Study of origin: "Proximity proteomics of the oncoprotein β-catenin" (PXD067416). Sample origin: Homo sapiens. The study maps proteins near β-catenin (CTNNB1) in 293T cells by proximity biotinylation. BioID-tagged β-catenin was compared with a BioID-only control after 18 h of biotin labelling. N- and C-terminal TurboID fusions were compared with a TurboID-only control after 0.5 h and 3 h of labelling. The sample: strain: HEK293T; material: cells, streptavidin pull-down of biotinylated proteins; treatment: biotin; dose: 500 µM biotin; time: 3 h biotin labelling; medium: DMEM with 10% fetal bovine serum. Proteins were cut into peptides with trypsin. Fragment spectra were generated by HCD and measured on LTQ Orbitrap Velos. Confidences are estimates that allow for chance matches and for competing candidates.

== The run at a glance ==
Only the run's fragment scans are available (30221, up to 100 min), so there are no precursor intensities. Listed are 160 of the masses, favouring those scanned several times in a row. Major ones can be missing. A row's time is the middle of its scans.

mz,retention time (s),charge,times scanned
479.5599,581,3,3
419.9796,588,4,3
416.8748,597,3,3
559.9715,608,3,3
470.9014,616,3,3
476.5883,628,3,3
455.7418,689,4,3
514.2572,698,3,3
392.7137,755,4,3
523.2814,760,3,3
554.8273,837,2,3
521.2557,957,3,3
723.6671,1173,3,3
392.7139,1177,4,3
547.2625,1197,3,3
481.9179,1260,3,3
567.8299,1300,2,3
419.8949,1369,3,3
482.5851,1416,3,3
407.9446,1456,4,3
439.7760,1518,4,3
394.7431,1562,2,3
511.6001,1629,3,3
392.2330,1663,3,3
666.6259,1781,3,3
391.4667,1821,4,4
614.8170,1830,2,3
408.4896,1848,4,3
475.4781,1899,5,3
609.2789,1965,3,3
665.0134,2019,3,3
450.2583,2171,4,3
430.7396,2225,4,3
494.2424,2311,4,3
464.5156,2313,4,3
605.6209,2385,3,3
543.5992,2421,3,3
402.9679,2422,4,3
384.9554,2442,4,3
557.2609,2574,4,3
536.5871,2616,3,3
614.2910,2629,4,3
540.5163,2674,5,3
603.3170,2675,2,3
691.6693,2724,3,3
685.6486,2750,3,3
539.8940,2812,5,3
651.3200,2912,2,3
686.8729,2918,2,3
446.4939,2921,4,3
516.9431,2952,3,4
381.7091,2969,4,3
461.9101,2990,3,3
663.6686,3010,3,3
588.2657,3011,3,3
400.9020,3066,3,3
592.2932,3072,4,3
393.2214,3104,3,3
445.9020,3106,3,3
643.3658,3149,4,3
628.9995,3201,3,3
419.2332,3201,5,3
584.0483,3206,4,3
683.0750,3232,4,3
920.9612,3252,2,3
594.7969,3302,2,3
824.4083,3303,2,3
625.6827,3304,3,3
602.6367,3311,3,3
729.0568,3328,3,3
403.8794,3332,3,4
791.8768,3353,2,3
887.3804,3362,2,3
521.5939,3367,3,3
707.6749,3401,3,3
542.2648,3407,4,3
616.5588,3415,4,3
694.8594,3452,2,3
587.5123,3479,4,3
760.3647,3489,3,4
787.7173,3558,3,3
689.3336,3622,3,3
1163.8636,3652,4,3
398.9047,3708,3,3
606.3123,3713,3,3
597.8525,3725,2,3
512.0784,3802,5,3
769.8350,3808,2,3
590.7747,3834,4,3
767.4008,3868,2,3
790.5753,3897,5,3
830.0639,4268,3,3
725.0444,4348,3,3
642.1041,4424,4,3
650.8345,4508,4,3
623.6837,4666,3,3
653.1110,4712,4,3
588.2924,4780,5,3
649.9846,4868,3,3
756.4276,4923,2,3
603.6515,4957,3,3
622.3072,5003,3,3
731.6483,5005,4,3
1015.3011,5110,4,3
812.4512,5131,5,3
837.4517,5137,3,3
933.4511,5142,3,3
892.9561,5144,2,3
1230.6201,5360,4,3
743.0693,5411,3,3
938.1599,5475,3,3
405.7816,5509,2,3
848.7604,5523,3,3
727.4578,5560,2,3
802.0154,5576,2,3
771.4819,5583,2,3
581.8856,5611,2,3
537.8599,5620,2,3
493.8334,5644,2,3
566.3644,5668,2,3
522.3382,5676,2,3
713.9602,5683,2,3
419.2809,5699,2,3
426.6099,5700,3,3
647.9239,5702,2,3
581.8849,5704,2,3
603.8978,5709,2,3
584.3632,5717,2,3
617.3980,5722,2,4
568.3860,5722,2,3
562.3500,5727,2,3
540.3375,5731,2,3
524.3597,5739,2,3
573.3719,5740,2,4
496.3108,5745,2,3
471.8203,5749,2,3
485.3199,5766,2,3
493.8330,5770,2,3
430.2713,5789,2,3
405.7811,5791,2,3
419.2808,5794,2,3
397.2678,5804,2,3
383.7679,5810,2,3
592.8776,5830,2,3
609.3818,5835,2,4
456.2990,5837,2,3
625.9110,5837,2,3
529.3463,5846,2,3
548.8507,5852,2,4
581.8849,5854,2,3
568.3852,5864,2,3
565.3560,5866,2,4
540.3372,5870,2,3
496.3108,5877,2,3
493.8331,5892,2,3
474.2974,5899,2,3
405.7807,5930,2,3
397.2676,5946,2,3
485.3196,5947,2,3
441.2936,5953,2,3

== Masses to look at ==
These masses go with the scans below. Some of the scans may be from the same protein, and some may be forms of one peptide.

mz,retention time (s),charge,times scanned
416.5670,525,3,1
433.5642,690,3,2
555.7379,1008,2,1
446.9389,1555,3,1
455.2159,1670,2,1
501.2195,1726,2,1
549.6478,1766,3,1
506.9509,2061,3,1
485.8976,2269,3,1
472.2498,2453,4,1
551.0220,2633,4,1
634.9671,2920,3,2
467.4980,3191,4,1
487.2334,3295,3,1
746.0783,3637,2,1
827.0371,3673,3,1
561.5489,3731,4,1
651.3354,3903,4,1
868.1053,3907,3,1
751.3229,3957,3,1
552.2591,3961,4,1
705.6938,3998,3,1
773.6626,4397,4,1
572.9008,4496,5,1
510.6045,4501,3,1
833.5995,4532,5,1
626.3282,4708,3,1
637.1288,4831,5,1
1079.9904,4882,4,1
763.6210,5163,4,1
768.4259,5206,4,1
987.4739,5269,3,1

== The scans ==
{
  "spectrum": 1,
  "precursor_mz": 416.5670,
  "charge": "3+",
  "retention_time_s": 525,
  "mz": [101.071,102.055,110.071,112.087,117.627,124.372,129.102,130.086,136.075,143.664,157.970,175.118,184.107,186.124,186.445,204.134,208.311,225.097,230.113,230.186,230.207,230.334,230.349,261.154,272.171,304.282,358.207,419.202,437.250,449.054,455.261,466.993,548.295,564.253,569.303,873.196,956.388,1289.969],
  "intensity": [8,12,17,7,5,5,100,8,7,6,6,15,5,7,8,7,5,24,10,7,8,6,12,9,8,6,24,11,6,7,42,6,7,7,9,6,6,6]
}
Hits:
* SHNKVLNPPGGK (almost certain, 99%)
Matched peaks: imm(H) 110.071 | y1-H2O 129.102 | y1-NH3 130.086 | y2-H2O 186.124 | y2 204.134 | b2 225.097 | y3 261.154 | y4 358.207 | y5 455.261 | b5-H2O 548.295 | y6 569.303

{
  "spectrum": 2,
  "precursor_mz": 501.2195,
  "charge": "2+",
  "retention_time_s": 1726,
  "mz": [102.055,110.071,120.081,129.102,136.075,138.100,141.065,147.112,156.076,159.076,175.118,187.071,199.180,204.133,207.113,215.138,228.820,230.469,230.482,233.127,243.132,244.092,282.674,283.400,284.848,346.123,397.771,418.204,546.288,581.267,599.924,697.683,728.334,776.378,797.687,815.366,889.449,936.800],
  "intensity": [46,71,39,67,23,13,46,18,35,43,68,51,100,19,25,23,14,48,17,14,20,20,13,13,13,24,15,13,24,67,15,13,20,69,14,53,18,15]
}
Hits:
* GESFYQDR (almost certain, 99%)
Matched peaks: imm(E) 102.055 | imm(F) 120.081 | imm(Y) 136.075 | a2 159.076 | y1 175.118 | b2 187.071 | y3 418.204 | y4 581.267 | y5 728.334 | y6 815.366

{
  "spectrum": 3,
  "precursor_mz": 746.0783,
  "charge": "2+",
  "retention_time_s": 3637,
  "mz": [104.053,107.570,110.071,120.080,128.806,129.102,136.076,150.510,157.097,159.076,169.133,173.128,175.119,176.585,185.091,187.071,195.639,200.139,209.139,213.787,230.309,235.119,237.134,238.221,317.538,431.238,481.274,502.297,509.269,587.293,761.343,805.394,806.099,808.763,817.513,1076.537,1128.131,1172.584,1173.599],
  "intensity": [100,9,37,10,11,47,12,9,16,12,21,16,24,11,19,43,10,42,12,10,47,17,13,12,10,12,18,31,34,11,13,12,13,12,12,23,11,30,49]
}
Hits: no confident match

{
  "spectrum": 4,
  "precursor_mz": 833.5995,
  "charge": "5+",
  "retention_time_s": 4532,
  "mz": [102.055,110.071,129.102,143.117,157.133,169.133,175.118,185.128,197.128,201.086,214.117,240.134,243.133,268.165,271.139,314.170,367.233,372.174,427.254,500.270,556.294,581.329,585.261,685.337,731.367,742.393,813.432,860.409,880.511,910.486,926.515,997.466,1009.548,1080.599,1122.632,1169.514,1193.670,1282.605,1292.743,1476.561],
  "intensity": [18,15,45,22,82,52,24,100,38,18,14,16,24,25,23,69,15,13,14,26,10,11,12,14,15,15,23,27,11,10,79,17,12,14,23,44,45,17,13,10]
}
Hits:
* LAELEEKLPVAVNEQTGN[Deamidated]GERDEMDLLGDHEENLAER (about even, 40%)
* LAELEEKLPVAVNEQTGNGERDEMDLLGDHEENLAER isolated at M+1 (about even, 40%)
* something else (less likely, 20%)
The extra dalton could be deamidation or an isotope peak.
Matched peaks, taking the likeliest candidate: imm(E) 102.055 | imm(H) 110.071 | a2 157.133 | PV-CO internal 169.133 | y1 175.118 | b2 185.128 | PV internal 197.128 | AE internal 201.086 | VN internal 214.117 | EL internal 243.133 | PVA internal 268.165 | b3 314.170 | PVAV internal 367.233 | ELE internal 372.174 | b4 427.254 | LEEK internal 500.270 | b5 556.294 | y10++ 585.261 | b6 685.337 | y6 731.367 | b7 813.432 | y7 860.409 | b8 926.515 | y8 997.466 | b10 1122.632 | y10 1169.514 | b11 1193.670 | y11 1282.605 | b12 1292.743

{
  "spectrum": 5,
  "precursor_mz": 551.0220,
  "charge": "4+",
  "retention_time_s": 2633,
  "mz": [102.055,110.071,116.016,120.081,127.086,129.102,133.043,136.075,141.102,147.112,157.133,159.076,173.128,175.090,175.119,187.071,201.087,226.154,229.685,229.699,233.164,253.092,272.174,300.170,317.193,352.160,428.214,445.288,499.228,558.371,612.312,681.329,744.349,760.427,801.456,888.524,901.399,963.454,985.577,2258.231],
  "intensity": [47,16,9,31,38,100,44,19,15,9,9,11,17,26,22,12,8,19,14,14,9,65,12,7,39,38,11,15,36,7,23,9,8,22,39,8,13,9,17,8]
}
Hits:
* DHVFLC[Carbamidomethyl]EGEEPKSDLKAAR (almost certain, 99%)
Matched peaks: imm(E) 102.055 | imm(H) 110.071 | imm(F) 120.081 | imm(C(cam)) 133.043 | EG-CO internal 159.076 | y1 175.119 | EG internal 187.071 | PK internal 226.154 | b2 253.092 | y3 317.193 | b3 352.160 | PKSD internal 428.214 | y4 445.288 | b4 499.228 | y5 558.371 | b5 612.312 | y7 760.427 | y8 888.524 | y9 985.577

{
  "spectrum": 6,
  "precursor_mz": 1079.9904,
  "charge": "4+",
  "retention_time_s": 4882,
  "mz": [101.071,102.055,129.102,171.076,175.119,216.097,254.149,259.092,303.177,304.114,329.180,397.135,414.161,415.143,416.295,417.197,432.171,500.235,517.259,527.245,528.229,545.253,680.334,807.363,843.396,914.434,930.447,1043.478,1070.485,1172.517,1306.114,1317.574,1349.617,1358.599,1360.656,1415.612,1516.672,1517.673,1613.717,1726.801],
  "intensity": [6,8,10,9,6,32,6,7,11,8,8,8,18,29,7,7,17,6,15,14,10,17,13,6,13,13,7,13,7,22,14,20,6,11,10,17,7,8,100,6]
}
Hits:
* SQLKTQEDEEEISTSPGVSEFVSDAFDAC[Carbamidomethyl]NLNQEDLRK isolated at M+1 (highly likely, 90%)
Matched peaks: imm(Q) 101.071 | imm(E) 102.055 | y1-H2O 129.102 | b2 216.097 | PGV internal 254.149 | b3 329.180 | y3 416.295 | b8 930.447 | y28+++ 1043.478 | b11 1317.574 | y24++ 1349.617 | y11 1360.656

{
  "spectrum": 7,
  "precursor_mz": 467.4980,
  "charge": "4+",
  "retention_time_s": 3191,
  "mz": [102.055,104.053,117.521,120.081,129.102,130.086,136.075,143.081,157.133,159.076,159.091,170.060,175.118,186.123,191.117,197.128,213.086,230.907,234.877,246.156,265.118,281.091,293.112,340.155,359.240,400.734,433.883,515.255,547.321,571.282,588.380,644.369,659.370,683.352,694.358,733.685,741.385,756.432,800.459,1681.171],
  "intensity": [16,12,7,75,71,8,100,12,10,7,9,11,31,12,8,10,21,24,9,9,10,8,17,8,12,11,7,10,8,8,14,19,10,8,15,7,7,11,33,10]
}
Hits:
* KQFQLYEEPDTKLAR isolated at M+1 (highly likely, 85%)
* something else (less likely, 15%)
Matched peaks: imm(E) 102.055 | b2-H2O++ 120.081 | imm(Y) 136.075 | y1 175.118 | PD internal 213.086 | y2 246.156 | YE-CO internal 265.118 | YE internal 293.112 | y3 359.240 | y7++ 400.734 | b4-NH3 515.255 | y5 588.380 | y7 800.459

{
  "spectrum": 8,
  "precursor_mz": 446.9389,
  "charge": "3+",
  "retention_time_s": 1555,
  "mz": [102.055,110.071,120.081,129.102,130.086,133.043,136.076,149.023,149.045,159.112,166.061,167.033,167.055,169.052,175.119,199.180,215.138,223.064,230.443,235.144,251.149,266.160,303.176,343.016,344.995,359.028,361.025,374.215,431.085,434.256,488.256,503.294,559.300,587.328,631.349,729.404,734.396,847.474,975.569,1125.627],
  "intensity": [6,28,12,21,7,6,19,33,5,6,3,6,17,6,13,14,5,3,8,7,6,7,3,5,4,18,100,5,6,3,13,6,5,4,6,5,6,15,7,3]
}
Hits:
* IIHKLFVNAQR (almost certain, 99%)
Matched peaks: imm(H) 110.071 | imm(F) 120.081 | y1 175.119 | a2 199.180 | y2 303.176 | y3 374.215 | y4 488.256 | y5 587.328 | y6 734.396 | y7 847.474 | y8 975.569

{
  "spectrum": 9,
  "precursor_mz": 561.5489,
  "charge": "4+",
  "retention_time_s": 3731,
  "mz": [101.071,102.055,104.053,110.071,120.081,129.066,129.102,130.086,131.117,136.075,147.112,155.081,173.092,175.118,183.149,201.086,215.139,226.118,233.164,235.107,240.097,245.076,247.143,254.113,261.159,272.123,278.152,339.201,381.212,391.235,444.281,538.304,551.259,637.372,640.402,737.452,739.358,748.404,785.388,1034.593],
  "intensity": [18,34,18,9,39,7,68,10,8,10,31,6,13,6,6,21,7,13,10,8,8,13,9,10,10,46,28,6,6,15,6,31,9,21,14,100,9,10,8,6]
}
Hits:
* KLVHDKELAAEDEQVFLMK (highly likely, 90%)
Matched peaks: imm(Q) 101.071 | imm(E) 102.055 | imm(M) 104.053 | imm(H) 110.071 | imm(F) 120.081 | y1-H2O 129.102 | y1-NH3 130.086 | y1 147.112 | AAE-H2O internal 254.113 | AAE internal 272.123 | y2 278.152 | y3 391.235 | y4 538.304 | y5 637.372 | y6-NH3 748.404 | b9 1034.593

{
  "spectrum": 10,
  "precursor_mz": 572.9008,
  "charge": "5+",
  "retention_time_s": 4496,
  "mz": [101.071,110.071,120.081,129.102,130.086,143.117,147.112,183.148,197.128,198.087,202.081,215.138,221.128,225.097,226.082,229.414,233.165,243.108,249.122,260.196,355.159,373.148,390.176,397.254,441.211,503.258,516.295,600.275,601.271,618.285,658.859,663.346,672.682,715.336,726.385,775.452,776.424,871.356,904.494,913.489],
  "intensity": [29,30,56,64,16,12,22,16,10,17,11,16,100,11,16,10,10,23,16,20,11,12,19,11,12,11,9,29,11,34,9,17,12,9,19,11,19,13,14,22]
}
Hits:
* QNFIDPLQNLC[Carbamidomethyl]EKDLKEIQHHLK (highly likely, 90%)
Matched peaks: a1 101.071 | imm(H) 110.071 | imm(F) 120.081 | y1-H2O 129.102 | y1-NH3 130.086 | y1 147.112 | b2-H2O 225.097 | b2-NH3 226.082 | b2 243.108 | y2 260.196 | b3-NH3 373.148 | b3 390.176 | y3 397.254 | b4 503.258 | b5-H2O 600.275 | b5 618.285 | b6 715.336 | y6 775.452 | y7 904.494

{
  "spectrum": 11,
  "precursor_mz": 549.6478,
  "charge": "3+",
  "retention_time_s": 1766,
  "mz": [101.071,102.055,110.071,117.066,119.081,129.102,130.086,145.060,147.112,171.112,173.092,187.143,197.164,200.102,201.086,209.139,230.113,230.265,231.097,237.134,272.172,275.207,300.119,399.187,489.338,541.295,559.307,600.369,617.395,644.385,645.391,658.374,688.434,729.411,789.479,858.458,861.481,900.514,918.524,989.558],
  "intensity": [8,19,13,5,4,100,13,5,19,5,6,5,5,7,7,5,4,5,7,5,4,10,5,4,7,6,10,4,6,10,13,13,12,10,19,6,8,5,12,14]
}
Hits:
* KITESVAETAQTIKK (almost certain, 99%)
Matched peaks: imm(Q) 101.071 | imm(E) 102.055 | y1-H2O 129.102 | y1-NH3 130.086 | y1 147.112 | y2 275.207 | y4 489.338 | b5-H2O 541.295 | b5 559.307 | y5-NH3 600.369 | y5 617.395 | b6 658.374 | y6 688.434 | b7 729.411 | y7 789.479 | b8 858.458 | y8-H2O 900.514 | y8 918.524 | y9 989.558

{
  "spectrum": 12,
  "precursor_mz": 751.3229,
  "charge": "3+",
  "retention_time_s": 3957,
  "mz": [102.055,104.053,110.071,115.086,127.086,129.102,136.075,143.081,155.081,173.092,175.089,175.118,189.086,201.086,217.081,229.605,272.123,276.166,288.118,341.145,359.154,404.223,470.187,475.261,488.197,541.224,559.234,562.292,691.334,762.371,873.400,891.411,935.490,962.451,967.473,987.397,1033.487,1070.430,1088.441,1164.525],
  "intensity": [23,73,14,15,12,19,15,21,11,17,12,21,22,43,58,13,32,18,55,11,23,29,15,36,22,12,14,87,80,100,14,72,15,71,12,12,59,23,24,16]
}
Hits:
* SEAAEAGNGAETMAAEAESAQTR (highly likely, 90%)
Matched peaks: imm(E) 102.055 | imm(M) 104.053 | AA-CO internal 115.086 | AA internal 143.081 | EA-CO internal 173.092 | y1 175.118 | a2 189.086 | EA internal 201.086 | b2 217.081 | EAA internal 272.123 | y2 276.166 | b3 288.118 | b4-H2O 341.145 | b4 359.154 | y3 404.223 | b5-H2O 470.187 | y4 475.261 | b5 488.197 | b6-H2O 541.224 | b6 559.234 | y5 562.292 | y6 691.334 | y7 762.371 | y8-H2O 873.400 | y8 891.411 | y9 962.451 | b11 987.397 | y10 1033.487 | b12-H2O 1070.430 | b12 1088.441 | y11 1164.525

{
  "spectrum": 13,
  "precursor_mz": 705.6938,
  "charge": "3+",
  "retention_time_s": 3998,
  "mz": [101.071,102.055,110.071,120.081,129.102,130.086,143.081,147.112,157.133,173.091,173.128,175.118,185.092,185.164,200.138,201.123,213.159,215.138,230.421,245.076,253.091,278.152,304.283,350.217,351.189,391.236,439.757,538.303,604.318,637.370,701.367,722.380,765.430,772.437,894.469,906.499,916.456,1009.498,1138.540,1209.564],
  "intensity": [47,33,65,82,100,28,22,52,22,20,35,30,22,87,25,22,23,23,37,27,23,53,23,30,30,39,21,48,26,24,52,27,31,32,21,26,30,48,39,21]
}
Compared with scan 9, this peptide measures about 128.11 Da lighter. Shared peaks include that scan's y1, y2, y3, y4 and y5. Moved by the same mass: scan 9's b9 to 906.499 (b8 here).
Hits:
* LVHDKELAAEDEQVFLMK (almost certain, 99%)
Matched peaks: imm(Q) 101.071 | imm(E) 102.055 | imm(H) 110.071 | imm(F) 120.081 | y1-H2O 129.102 | y1-NH3 130.086 | AA internal 143.081 | y1 147.112 | a2 185.164 | b2 213.159 | ED internal 245.076 | HD internal 253.091 | y2 278.152 | b3 350.217 | y3 391.236 | y4 538.303 | y5 637.370 | b6 722.380 | y6 765.430 | y7 894.469 | b8 906.499 | y8 1009.498 | y9 1138.540

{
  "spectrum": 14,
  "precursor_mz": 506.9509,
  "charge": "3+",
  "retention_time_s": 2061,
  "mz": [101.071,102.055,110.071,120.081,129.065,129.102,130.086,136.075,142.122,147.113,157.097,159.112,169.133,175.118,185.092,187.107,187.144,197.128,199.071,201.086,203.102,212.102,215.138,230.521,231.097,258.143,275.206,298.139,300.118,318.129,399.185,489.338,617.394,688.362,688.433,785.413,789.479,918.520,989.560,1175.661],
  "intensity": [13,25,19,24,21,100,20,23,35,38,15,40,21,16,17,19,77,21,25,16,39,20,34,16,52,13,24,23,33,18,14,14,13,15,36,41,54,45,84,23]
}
Compared with scan 11, the neutral mass is about 128.09 Da lighter. Shared peaks include that scan's y1, y2, y4, y5, y6, y7, y8 and y9.
Hits:
* ITESVAETAQTIKK (almost certain, 99%)
Matched peaks: imm(Q) 101.071 | imm(E) 102.055 | y1-H2O 129.102 | y1-NH3 130.086 | y1 147.113 | SV-CO internal 159.112 | SV internal 187.107 | a2 187.144 | b2-H2O 197.128 | AE internal 201.086 | TE-CO internal 203.102 | b2 215.138 | TE internal 231.097 | SVA internal 258.143 | y2 275.206 | TES-H2O internal 300.118 | TES internal 318.129 | y4 489.338 | y5 617.394 | y6 688.433 | y7 789.479 | y8 918.520 | y9 989.560 | y11 1175.661

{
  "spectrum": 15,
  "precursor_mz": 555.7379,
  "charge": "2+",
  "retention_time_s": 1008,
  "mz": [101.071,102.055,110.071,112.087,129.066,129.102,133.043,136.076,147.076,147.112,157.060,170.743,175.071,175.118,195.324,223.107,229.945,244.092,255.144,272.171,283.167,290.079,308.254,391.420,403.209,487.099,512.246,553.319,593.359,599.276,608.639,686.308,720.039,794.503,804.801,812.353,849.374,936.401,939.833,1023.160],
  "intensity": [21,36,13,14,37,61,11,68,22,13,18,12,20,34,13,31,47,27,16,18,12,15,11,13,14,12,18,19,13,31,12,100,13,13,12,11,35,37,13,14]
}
Hits:
* SSSYSSYSSR (almost certain, 99%)
Matched peaks: imm(R-NH3) 112.087 | imm(Y) 136.076 | a2 147.076 | b2-H2O 157.060 | b2 175.071 | y1 175.118 | b3-H2O 244.092 | y4 512.246 | y5 599.276 | y6 686.308 | y7 849.374 | y8 936.401

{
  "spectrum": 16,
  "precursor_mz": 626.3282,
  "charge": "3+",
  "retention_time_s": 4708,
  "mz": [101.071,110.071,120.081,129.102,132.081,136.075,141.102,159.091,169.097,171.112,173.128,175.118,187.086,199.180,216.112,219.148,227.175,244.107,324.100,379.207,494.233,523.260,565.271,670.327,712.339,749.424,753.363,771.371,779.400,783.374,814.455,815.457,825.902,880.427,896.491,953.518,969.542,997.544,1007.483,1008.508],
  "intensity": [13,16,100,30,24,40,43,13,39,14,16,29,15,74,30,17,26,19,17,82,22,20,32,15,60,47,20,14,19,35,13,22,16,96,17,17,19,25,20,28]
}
Hits:
* ILPRGPDFTPAFADFGR (almost certain, 99%)
Matched peaks: imm(F) 120.081 | PA-CO internal 141.102 | PA internal 169.097 | y1 175.118 | a2 199.180 | b2 227.175 | y3 379.207 | y4 494.233 | PRGPD internal 523.260 | y5 565.271 | PRGPDF internal 670.327 | y6 712.339 | b7 749.424 | y7 783.374 | y15++ 825.902 | y8 880.427 | b8 896.491 | a9 969.542 | b9 997.544

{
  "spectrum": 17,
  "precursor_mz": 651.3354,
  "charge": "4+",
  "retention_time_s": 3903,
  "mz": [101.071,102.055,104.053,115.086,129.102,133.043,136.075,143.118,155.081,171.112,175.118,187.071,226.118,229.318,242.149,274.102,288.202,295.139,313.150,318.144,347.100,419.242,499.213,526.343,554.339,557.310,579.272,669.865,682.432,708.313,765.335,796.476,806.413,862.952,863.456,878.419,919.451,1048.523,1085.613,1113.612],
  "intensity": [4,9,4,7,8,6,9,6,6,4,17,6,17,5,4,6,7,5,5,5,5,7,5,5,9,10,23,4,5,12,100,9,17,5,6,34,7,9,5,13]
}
Hits:
* IRGQVKNPGYPQSEGLLGEC[Carbamidomethyl]MIR (almost certain, 99%)
Matched peaks: imm(Q) 101.071 | imm(E) 102.055 | imm(M) 104.053 | imm(C(cam)) 133.043 | imm(Y) 136.075 | GL-CO internal 143.118 | PG internal 155.081 | GL internal 171.112 | y1 175.118 | EG internal 187.071 | PQ internal 226.118 | SEG internal 274.102 | y2 288.202 | PQS-H2O internal 295.139 | PQS internal 313.150 | PGY internal 318.144 | GEC[Carbamidomethyl] internal 347.100 | y3 419.242 | PQSEG internal 499.213 | a5 526.343 | b5 554.339 | b10++ 557.310 | y4 579.272 | b12++ 669.865 | b6 682.432 | y5 708.313 | y6 765.335 | b7 796.476 | b15++ 806.413 | b16++ 862.952 | b16++ iso1 863.456 | y7 878.419 | y9 1048.523 | a10 1085.613 | b10 1113.612

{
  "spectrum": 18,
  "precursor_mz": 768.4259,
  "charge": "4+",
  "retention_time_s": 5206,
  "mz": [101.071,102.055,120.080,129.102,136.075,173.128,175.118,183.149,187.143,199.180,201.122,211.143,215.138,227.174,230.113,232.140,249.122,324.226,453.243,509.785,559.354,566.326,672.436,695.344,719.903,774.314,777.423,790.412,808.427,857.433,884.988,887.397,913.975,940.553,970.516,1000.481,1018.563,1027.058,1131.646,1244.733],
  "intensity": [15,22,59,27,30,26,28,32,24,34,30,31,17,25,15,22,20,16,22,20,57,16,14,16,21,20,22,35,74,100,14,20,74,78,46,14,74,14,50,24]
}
Hits:
* TQLQHSLPLLLIC[Carbamidomethyl]DNLRDPGNLGTILR (almost certain, 99%)
Matched peaks: imm(Q) 101.071 | SL-CO internal 173.128 | y1 175.118 | LP-CO internal 183.149 | TI-CO internal 187.143 | LL-CO internal 199.180 | SL internal 201.122 | LP internal 211.143 | TI internal 215.138 | LL internal 227.174 | b2 230.113 | LPL internal 324.226 | b8++ 453.243 | b9++ 509.785 | y5 559.354 | b10++ 566.326 | y6 672.436 | b6 695.344 | y13++ 719.903 | y14++ 777.423 | b7-H2O 790.412 | b7 808.427 | y15++ 857.433 | y16++ 913.975 | y9 940.553 | y17++ 970.516 | b9 1018.563 | y18++ 1027.058 | b10 1131.646 | b11 1244.733

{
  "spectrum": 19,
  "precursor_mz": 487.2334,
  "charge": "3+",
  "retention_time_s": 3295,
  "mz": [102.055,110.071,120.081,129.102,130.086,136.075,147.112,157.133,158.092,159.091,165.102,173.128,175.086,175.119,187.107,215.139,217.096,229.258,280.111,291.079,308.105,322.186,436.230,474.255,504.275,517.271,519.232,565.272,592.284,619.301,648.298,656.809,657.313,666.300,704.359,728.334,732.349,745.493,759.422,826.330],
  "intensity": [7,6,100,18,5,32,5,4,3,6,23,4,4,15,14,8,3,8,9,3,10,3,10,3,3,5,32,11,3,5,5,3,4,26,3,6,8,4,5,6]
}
Hits:
* FWRGGQYENFR (almost certain, 99%)
Matched peaks: imm(E) 102.055 | imm(F) 120.081 | imm(Y) 136.075 | y1-NH3 158.092 | imm(W) 159.091 | y1 175.119 | y2 322.186 | y3 436.230 | y4 565.272 | y10-NH3++ 648.298 | y10++ 656.809 | y10++ iso1 657.313 | a6 704.359 | y5 728.334 | b6 732.349

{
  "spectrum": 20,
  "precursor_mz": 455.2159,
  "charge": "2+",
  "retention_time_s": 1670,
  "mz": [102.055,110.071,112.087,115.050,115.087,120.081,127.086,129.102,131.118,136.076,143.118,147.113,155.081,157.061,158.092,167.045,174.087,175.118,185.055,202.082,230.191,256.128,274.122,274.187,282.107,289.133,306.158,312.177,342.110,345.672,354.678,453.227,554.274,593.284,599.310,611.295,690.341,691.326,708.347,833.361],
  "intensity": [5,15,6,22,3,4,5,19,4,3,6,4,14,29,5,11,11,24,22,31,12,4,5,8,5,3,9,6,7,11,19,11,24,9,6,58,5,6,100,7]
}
Hits:
* SNPGTFMR (almost certain, 99%)
Matched peaks: imm(R-NH3) 112.087 | imm(F) 120.081 | PG-CO internal 127.086 | PG internal 155.081 | y1-NH3 158.092 | a2 174.087 | y1 175.118 | b2-NH3 185.055 | b2 202.082 | PGT internal 256.128 | b3-NH3 282.107 | y2-NH3 289.133 | y2 306.158 | y6-H2O++ 345.672 | y6++ 354.678 | y3 453.227 | y4 554.274 | y5-H2O 593.284 | y5 611.295 | y6-H2O 690.341 | y6-NH3 691.326 | y6 708.347

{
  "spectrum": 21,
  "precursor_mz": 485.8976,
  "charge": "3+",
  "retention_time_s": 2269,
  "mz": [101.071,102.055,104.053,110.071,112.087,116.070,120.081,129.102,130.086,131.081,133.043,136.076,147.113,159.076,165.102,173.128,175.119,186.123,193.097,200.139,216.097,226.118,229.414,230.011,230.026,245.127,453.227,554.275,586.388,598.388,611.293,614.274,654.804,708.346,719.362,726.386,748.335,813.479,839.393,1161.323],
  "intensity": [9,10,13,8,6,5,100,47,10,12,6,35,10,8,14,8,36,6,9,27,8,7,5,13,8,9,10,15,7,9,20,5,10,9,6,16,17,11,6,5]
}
Compared with scan 20, the neutral mass is about 546.25 Da heavier. Recurring here: scan 20's y1, y3, y4, y5 and y6. Moved by the same mass: scan 20's b2 to 748.335 (b6 here).
Hits:
* FQDRSNPGTFMR (almost certain, 99%)
Matched peaks: imm(Q) 101.071 | imm(M) 104.053 | imm(R-NH3) 112.087 | imm(F) 120.081 | GT-CO internal 131.081 | GT internal 159.076 | y1 175.119 | y3 453.227 | y4 554.275 | y5 611.293 | y11++ 654.804 | y6 708.346 | b6 748.335

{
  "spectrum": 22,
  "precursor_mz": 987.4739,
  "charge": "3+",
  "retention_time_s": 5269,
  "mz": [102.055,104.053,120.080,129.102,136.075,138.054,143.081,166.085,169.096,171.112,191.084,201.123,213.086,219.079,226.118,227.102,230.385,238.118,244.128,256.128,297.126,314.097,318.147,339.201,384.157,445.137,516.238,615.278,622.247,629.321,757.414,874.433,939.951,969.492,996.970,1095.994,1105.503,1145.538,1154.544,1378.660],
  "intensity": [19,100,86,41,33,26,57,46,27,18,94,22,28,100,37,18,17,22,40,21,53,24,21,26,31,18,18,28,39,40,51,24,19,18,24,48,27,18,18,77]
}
Hits:
* ERTELKPDFFDPASIMDESVLGVSMF (highly likely, 90%)
Matched peaks: a1 102.055 | imm(M) 104.053 | imm(F) 120.080 | y1 166.085 | PA internal 169.096 | LG internal 171.112 | SM-CO internal 191.084 | SI internal 201.123 | PD internal 213.086 | SM internal 219.079 | GVS-H2O internal 226.118 | PAS-H2O internal 238.118 | GVS internal 244.128 | PAS internal 256.128 | y2 297.126 | VSM internal 318.147 | y3 384.157 | b4 516.238 | PASIMD internal 615.278 | PDFFD internal 622.247 | b5 629.321 | b6 757.414 | b8 969.492 | b17++ 996.970 | b19-H2O++ 1095.994 | b20-H2O++ 1145.538 | b20++ 1154.544 | b11 1378.660

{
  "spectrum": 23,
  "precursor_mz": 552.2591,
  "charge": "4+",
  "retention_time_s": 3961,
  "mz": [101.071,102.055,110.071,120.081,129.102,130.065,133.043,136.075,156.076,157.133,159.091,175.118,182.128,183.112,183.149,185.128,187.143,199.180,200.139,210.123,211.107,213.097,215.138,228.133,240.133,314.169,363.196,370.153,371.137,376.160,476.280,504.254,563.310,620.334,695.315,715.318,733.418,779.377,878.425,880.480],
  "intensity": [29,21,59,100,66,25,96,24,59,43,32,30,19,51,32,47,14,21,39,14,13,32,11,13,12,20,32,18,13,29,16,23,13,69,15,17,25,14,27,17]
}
Hits:
* QVC[Carbamidomethyl]PLDNREWEFQKYGH (highly likely, 90%)
Matched peaks: a1 101.071 | imm(E) 102.055 | imm(H) 110.071 | imm(F) 120.081 | imm(C(cam)) 133.043 | imm(Y) 136.075 | y1 156.076 | imm(W) 159.091 | a2 200.139 | b2-H2O 210.123 | b2-NH3 211.107 | y2 213.097 | b2 228.133 | b3-H2O 370.153 | b3-NH3 371.137 | y3 376.160 | y4 504.254 | b6-H2O 695.315 | y6 779.377

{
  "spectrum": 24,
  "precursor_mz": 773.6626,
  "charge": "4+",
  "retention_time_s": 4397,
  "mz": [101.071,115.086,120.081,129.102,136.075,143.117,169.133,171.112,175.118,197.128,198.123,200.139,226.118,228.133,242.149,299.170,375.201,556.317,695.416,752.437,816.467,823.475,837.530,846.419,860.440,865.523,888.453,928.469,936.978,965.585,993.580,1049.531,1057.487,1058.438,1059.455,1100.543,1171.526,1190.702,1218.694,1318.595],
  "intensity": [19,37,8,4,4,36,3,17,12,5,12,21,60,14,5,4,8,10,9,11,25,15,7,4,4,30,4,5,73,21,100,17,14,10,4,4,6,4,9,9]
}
Hits:
* AVQTRPVLQPQPGSLNSSIWDGSEVLRR isolated at M+1 (highly likely, 90%)
Matched peaks: imm(Q) 101.071 | a2 143.117 | PV-CO internal 169.133 | b2 171.112 | y1 175.118 | PV internal 197.128 | QP-CO internal 198.123 | VQ-CO internal 200.139 | QP internal 226.118 | VQ internal 228.133 | LQ internal 242.149 | b3 299.170 | b5 556.317 | b7 752.437 | y7 816.467 | a8 837.530 | b8 865.523 | y16++ 888.453 | y17-NH3++ 928.469 | y17++ 936.978 | a9 965.585 | b9 993.580 | y19++ 1049.531 | y9-NH3 1100.543 | a11 1190.702 | b11 1218.694

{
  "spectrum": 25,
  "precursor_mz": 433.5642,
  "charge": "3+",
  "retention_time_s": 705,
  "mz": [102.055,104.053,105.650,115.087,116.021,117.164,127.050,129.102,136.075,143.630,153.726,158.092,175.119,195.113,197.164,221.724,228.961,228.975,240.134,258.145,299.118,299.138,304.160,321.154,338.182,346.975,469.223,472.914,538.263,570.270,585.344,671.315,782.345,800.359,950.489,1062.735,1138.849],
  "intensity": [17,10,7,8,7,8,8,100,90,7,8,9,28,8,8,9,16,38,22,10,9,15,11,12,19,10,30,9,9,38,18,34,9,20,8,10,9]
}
Hits:
* KLEKETTMYR (almost certain, 98%)
Matched peaks: imm(E) 102.055 | imm(M) 104.053 | imm(Y) 136.075 | y1-NH3 158.092 | y1 175.119 | EK-H2O internal 240.134 | EK internal 258.145 | y2-NH3 321.154 | y2 338.182 | y3 469.223 | y4 570.270 | y5 671.315 | y6-H2O 782.345 | y6 800.359

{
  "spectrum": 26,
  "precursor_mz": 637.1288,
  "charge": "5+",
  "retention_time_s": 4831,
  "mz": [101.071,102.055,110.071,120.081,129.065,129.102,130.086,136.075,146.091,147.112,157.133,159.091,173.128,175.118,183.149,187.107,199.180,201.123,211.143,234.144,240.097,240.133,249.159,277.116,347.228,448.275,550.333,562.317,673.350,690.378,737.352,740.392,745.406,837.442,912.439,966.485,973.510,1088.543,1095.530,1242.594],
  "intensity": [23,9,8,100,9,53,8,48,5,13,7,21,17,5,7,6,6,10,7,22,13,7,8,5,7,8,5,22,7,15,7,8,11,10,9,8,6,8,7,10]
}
Hits:
* QQETHLKQQLALYTEKFEEFQNTLSK (highly likely, 90%)
Matched peaks: a1 101.071 | imm(E) 102.055 | imm(H) 110.071 | imm(F) 120.081 | y1-H2O 129.102 | y1-NH3 130.086 | imm(Y) 136.075 | y1 147.112 | LS-CO internal 173.128 | LS internal 201.123 | y2 234.144 | b2-NH3 240.097 | FE internal 277.116 | y3 347.228 | y4 448.275 | y5 562.317 | y6-NH3 673.350 | y6 690.378 | b6 737.352 | y7 837.442 | y8 966.485 | y9 1095.530 | y10 1242.594

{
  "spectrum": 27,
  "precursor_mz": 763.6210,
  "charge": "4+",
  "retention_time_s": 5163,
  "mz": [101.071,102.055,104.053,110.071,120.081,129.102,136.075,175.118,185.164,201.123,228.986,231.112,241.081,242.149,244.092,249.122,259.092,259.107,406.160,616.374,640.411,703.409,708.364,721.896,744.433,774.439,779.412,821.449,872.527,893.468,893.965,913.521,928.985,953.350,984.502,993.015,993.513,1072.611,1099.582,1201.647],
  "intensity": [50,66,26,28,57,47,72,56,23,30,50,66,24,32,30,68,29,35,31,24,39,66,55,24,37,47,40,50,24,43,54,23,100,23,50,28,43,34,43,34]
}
Hits:
* EFEETMDALQADIDQLEAEKAELKQR isolated at M+1 (highly likely, 90%)
Matched peaks: imm(Q) 101.071 | a1 102.055 | imm(M) 104.053 | imm(F) 120.081 | y1 175.118 | EE-H2O internal 241.081 | LQ internal 242.149 | DQ internal 244.092 | a2 249.122 | EE internal 259.092 | b2-H2O 259.107 | b3 406.160 | y12++ 721.896 | y6 744.433 | y13++ 779.412 | y7 872.527 | y15++ 893.468 | y15++ iso1 893.965 | y16++ 928.985 | b8 953.350 | y17-NH3++ 984.502 | y17++ 993.015 | y17++ iso1 993.513 | y9 1072.611 | y10 1201.647

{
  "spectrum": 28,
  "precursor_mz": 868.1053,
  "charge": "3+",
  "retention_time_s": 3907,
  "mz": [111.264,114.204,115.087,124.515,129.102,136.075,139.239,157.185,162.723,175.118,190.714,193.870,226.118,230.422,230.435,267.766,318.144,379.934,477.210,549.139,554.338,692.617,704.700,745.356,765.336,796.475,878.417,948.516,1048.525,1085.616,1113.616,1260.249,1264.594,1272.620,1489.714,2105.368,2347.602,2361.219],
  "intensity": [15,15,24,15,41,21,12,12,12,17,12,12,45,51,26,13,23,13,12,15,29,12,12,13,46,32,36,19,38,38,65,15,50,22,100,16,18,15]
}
The same neutral mass as scan 17, in a different charge state and at about the same time. The peaks in common include that scan's b5, b7, b10, y1, y6, y7 and y9.
Hits:
* IRGQVKNPGYPQSEGLLGEC[Carbamidomethyl]MIR (highly likely, 90%)
Matched peaks: imm(Y) 136.075 | y1 175.118 | PQ internal 226.118 | PGY internal 318.144 | b5 554.338 | y13++ 745.356 | y6 765.336 | b7 796.475 | y7 878.417 | y9 1048.525 | a10 1085.616 | b10 1113.616 | y11 1264.594 | y13 1489.714

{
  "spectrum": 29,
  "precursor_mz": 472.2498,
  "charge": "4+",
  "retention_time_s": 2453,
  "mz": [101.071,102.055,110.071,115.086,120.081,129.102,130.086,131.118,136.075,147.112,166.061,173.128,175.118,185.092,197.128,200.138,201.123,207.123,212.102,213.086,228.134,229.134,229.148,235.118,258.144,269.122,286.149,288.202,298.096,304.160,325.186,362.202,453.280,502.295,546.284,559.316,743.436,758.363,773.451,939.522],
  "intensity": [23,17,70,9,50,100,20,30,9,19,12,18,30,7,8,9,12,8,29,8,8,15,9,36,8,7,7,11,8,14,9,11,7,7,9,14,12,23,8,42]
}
Hits:
* PNIKIFSGSSHQDLSQK (highly likely, 90%)
Matched peaks: imm(Q) 101.071 | imm(H) 110.071 | imm(F) 120.081 | y1-H2O 129.102 | y1-NH3 130.086 | y1 147.112 | b2 212.102 | y2-NH3 258.144 | b3 325.186 | y3 362.202 | b4 453.280

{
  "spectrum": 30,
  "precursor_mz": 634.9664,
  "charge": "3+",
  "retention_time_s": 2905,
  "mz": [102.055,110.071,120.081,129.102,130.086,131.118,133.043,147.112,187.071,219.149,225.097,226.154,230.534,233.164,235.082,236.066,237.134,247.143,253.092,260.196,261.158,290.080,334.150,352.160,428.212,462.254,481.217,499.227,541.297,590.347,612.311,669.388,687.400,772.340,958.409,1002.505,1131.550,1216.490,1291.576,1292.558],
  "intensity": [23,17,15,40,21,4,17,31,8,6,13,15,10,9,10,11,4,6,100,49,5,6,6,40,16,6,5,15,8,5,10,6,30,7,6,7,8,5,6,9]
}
Compared with scan 5, this peptide measures about 298.18 Da lighter. Shared peaks include scan 5's b2, b3, b4 and b5. Shifted by that mass: that scan's y4 to 147.112 (y1 here), y5 to 260.196 (y2 here), y7 to 462.254 (y4 here), y8 to 590.347 (y5 here), y9 to 687.400 (y6 here).
Hits:
* DHVFLC[Carbamidomethyl]EGEEPKSDLK (almost certain, 99%)
Matched peaks: imm(E) 102.055 | imm(H) 110.071 | imm(F) 120.081 | y1-H2O 129.102 | y1-NH3 130.086 | imm(C(cam)) 133.043 | y1 147.112 | EG internal 187.071 | VF-CO internal 219.149 | a2 225.097 | PK internal 226.154 | FL-CO internal 233.164 | b2-H2O 235.082 | HV internal 237.134 | VF internal 247.143 | b2 253.092 | y2 260.196 | FL internal 261.158 | C[Carbamidomethyl]E internal 290.080 | b3-H2O 334.150 | b3 352.160 | PKSD internal 428.212 | y4 462.254 | b4-H2O 481.217 | b4 499.227 | PKSDL internal 541.297 | y5 590.347 | b5 612.311 | y6-H2O 669.388 | y6 687.400 | b6 772.340 | b8 958.409 | y9 1002.505 | y10 1131.550 | b10 1216.490 | y11 1291.576

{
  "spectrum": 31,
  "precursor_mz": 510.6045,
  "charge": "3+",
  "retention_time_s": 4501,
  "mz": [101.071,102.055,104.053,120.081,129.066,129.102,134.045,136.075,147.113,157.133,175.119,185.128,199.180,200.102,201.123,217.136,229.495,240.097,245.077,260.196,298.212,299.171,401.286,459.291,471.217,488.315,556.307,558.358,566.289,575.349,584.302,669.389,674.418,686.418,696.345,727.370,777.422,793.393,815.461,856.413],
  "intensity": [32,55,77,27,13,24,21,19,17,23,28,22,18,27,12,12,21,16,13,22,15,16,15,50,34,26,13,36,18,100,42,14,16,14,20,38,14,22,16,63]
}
Hits:
* SPSAQLMEQVAQLK (almost certain, 99%)
Matched peaks: imm(Q) 101.071 | imm(E) 102.055 | imm(M) 104.053 | y1-H2O 129.102 | y1 147.113 | y2 260.196 | QVA internal 299.171 | y4 459.291 | b5 471.217 | a6 556.307 | y5 558.358 | b6-H2O 566.289 | b6 584.302 | y6-NH3 669.389 | y6 686.418 | y7 815.461
Probably mixed in: NLRDIDEVSSLLR (3+, m/z 510.61): y1 175.119 | y3 401.286 | y4 488.315 | y5 575.349 | y6 674.418 | b6 727.370 | b7 856.413

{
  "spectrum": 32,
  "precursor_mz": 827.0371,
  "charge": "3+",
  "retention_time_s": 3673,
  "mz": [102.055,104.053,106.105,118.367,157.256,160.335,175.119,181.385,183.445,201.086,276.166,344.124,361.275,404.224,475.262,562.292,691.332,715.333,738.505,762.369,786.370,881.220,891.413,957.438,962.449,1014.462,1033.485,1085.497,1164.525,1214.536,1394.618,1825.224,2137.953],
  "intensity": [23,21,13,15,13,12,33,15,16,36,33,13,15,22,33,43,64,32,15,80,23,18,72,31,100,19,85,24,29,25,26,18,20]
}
Relative to scan 12, this peptide measures about 227.14 Da heavier. Recurring here: that scan's y4, y5, y6, y7, y8, y9, y10 and y11. Moved by the same mass: that scan's b5 to 715.333 (b7 here), b6 to 786.370 (b8 here), b11 to 1214.536 (b13 here).
Hits:
* ARSEAAEAGNGAETMAAEAESAQTR (highly likely, 90%)
Matched peaks: imm(E) 102.055 | imm(M) 104.053 | y1 175.119 | EA internal 201.086 | y2 276.166 | y3 404.224 | y4 475.262 | y5 562.292 | y6 691.332 | b7 715.333 | y7 762.369 | b8 786.370 | y8 891.413 | b10 957.438 | y9 962.449 | b11 1014.462 | y10 1033.485 | b12 1085.497 | y11 1164.525 | b13 1214.536 | y13 1394.618

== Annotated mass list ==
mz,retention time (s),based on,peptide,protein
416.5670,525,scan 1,SHNKVLNPPGGK,JPT2
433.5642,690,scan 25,KLEKETTMYR,TXLNA
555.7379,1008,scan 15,SSSYSSYSSR,ZC3H18
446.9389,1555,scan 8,IIHKLFVNAQR,RAB3GAP1
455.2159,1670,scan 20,SNPGTFMR,AKAP8
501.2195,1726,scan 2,GESFYQDR,RARS1
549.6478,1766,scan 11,KITESVAETAQTIKK,SYAP1
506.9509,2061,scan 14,ITESVAETAQTIKK,SYAP1
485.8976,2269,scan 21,FQDRSNPGTFMR,AKAP8
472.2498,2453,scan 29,PNIKIFSGSSHQDLSQK,PRPS1 (or a close relative)
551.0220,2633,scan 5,DHVFLC[Carbamidomethyl]EGEEPKSDLKAAR,JPT2
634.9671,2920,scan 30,DHVFLC[Carbamidomethyl]EGEEPKSDLK,JPT2
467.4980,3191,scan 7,KQFQLYEEPDTKLAR isolated at M+1,AKAP8
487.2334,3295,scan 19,FWRGGQYENFR,ZC3H18
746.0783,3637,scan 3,not assigned,-
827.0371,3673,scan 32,ARSEAAEAGNGAETMAAEAESAQTR,AKAP8
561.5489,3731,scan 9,KLVHDKELAAEDEQVFLMK,DYNC1LI2
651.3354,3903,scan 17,IRGQVKNPGYPQSEGLLGEC[Carbamidomethyl]MIR,SH3GL1
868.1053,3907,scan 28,IRGQVKNPGYPQSEGLLGEC[Carbamidomethyl]MIR,SH3GL1
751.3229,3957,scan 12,SEAAEAGNGAETMAAEAESAQTR,AKAP8
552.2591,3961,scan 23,QVC[Carbamidomethyl]PLDNREWEFQKYGH,RBX1
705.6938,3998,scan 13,LVHDKELAAEDEQVFLMK,DYNC1LI2
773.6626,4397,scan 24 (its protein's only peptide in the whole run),AVQTRPVLQPQPGSLNSSIWDGSEVLRR isolated at M+1,PATL1 (rests on one peptide)
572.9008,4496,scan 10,QNFIDPLQNLC[Carbamidomethyl]EKDLKEIQHHLK,SH3GL1
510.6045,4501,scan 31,SPSAQLMEQVAQLK,DCTN1
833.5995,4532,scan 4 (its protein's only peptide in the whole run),LAELEEKLPVAVNEQTGN[Deamidated]GERDEMDLLGDHEENLAER (only a guess),"PATL1, if the peptide is right (rests on one peptide)"
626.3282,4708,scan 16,ILPRGPDFTPAFADFGR,EIF4G3
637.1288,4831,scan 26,QQETHLKQQLALYTEKFEEFQNTLSK,TXLNA
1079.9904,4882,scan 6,SQLKTQEDEEEISTSPGVSEFVSDAFDAC[Carbamidomethyl]NLNQEDLRK isolated at M+1,SYAP1
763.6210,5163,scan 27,EFEETMDALQADIDQLEAEKAELKQR isolated at M+1,DCTN1
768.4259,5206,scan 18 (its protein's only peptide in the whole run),TQLQHSLPLLLIC[Carbamidomethyl]DNLRDPGNLGTILR,MRM3 (rests on one peptide)
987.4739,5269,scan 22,ERTELKPDFFDPASIMDESVLGVSMF,STAG2

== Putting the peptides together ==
- Scans 1, 5 and 30: 3 peptides of Jupiter microtubule associated homolog 2 (JPT2, Q9H910). These scans cover residues 113-131 and 173-184 of its 190 residues.
- Scans 6, 11 and 14: 3 peptides of Synapse-associated protein 1 (SYAP1, Q96A49). These scans cover residues 71-85 and 255-292 of its 352 residues.
- Scans 7, 12, 20, 21 and 32: 5 peptides of A-kinase anchor protein 8 (AKAP8, O43823). These scans cover residues 195-206, 306-320 and 642-666 of its 692 residues.
- Scans 9 and 13: 2 peptides of Cytoplasmic dynein 1 light intermediate chain 2 (DYNC1LI2, O43237). These scans cover residues 347-365 of its 492 residues.
- Scans 10, 17 and 28: 2 peptides of Endophilin-A2 (SH3GL1, Q99961). These scans cover residues 77-99 and 137-159 of its 368 residues.
- Scans 15 and 19: 2 peptides of Zinc finger CCCH domain-containing protein 18 (ZC3H18, Q86VM9). These scans cover residues 379-389 and 576-585 of its 953 residues.
- Scans 25 and 26: 2 peptides of Alpha-taxilin (TXLNA, P40222). These scans cover residues 378-403 and 424-433 of its 546 residues.
- Scans 27 and 31: 2 peptides of Dynactin subunit 1 (DCTN1, Q14203). These scans cover residues 1011-1036 and 1180-1193 of its 1278 residues.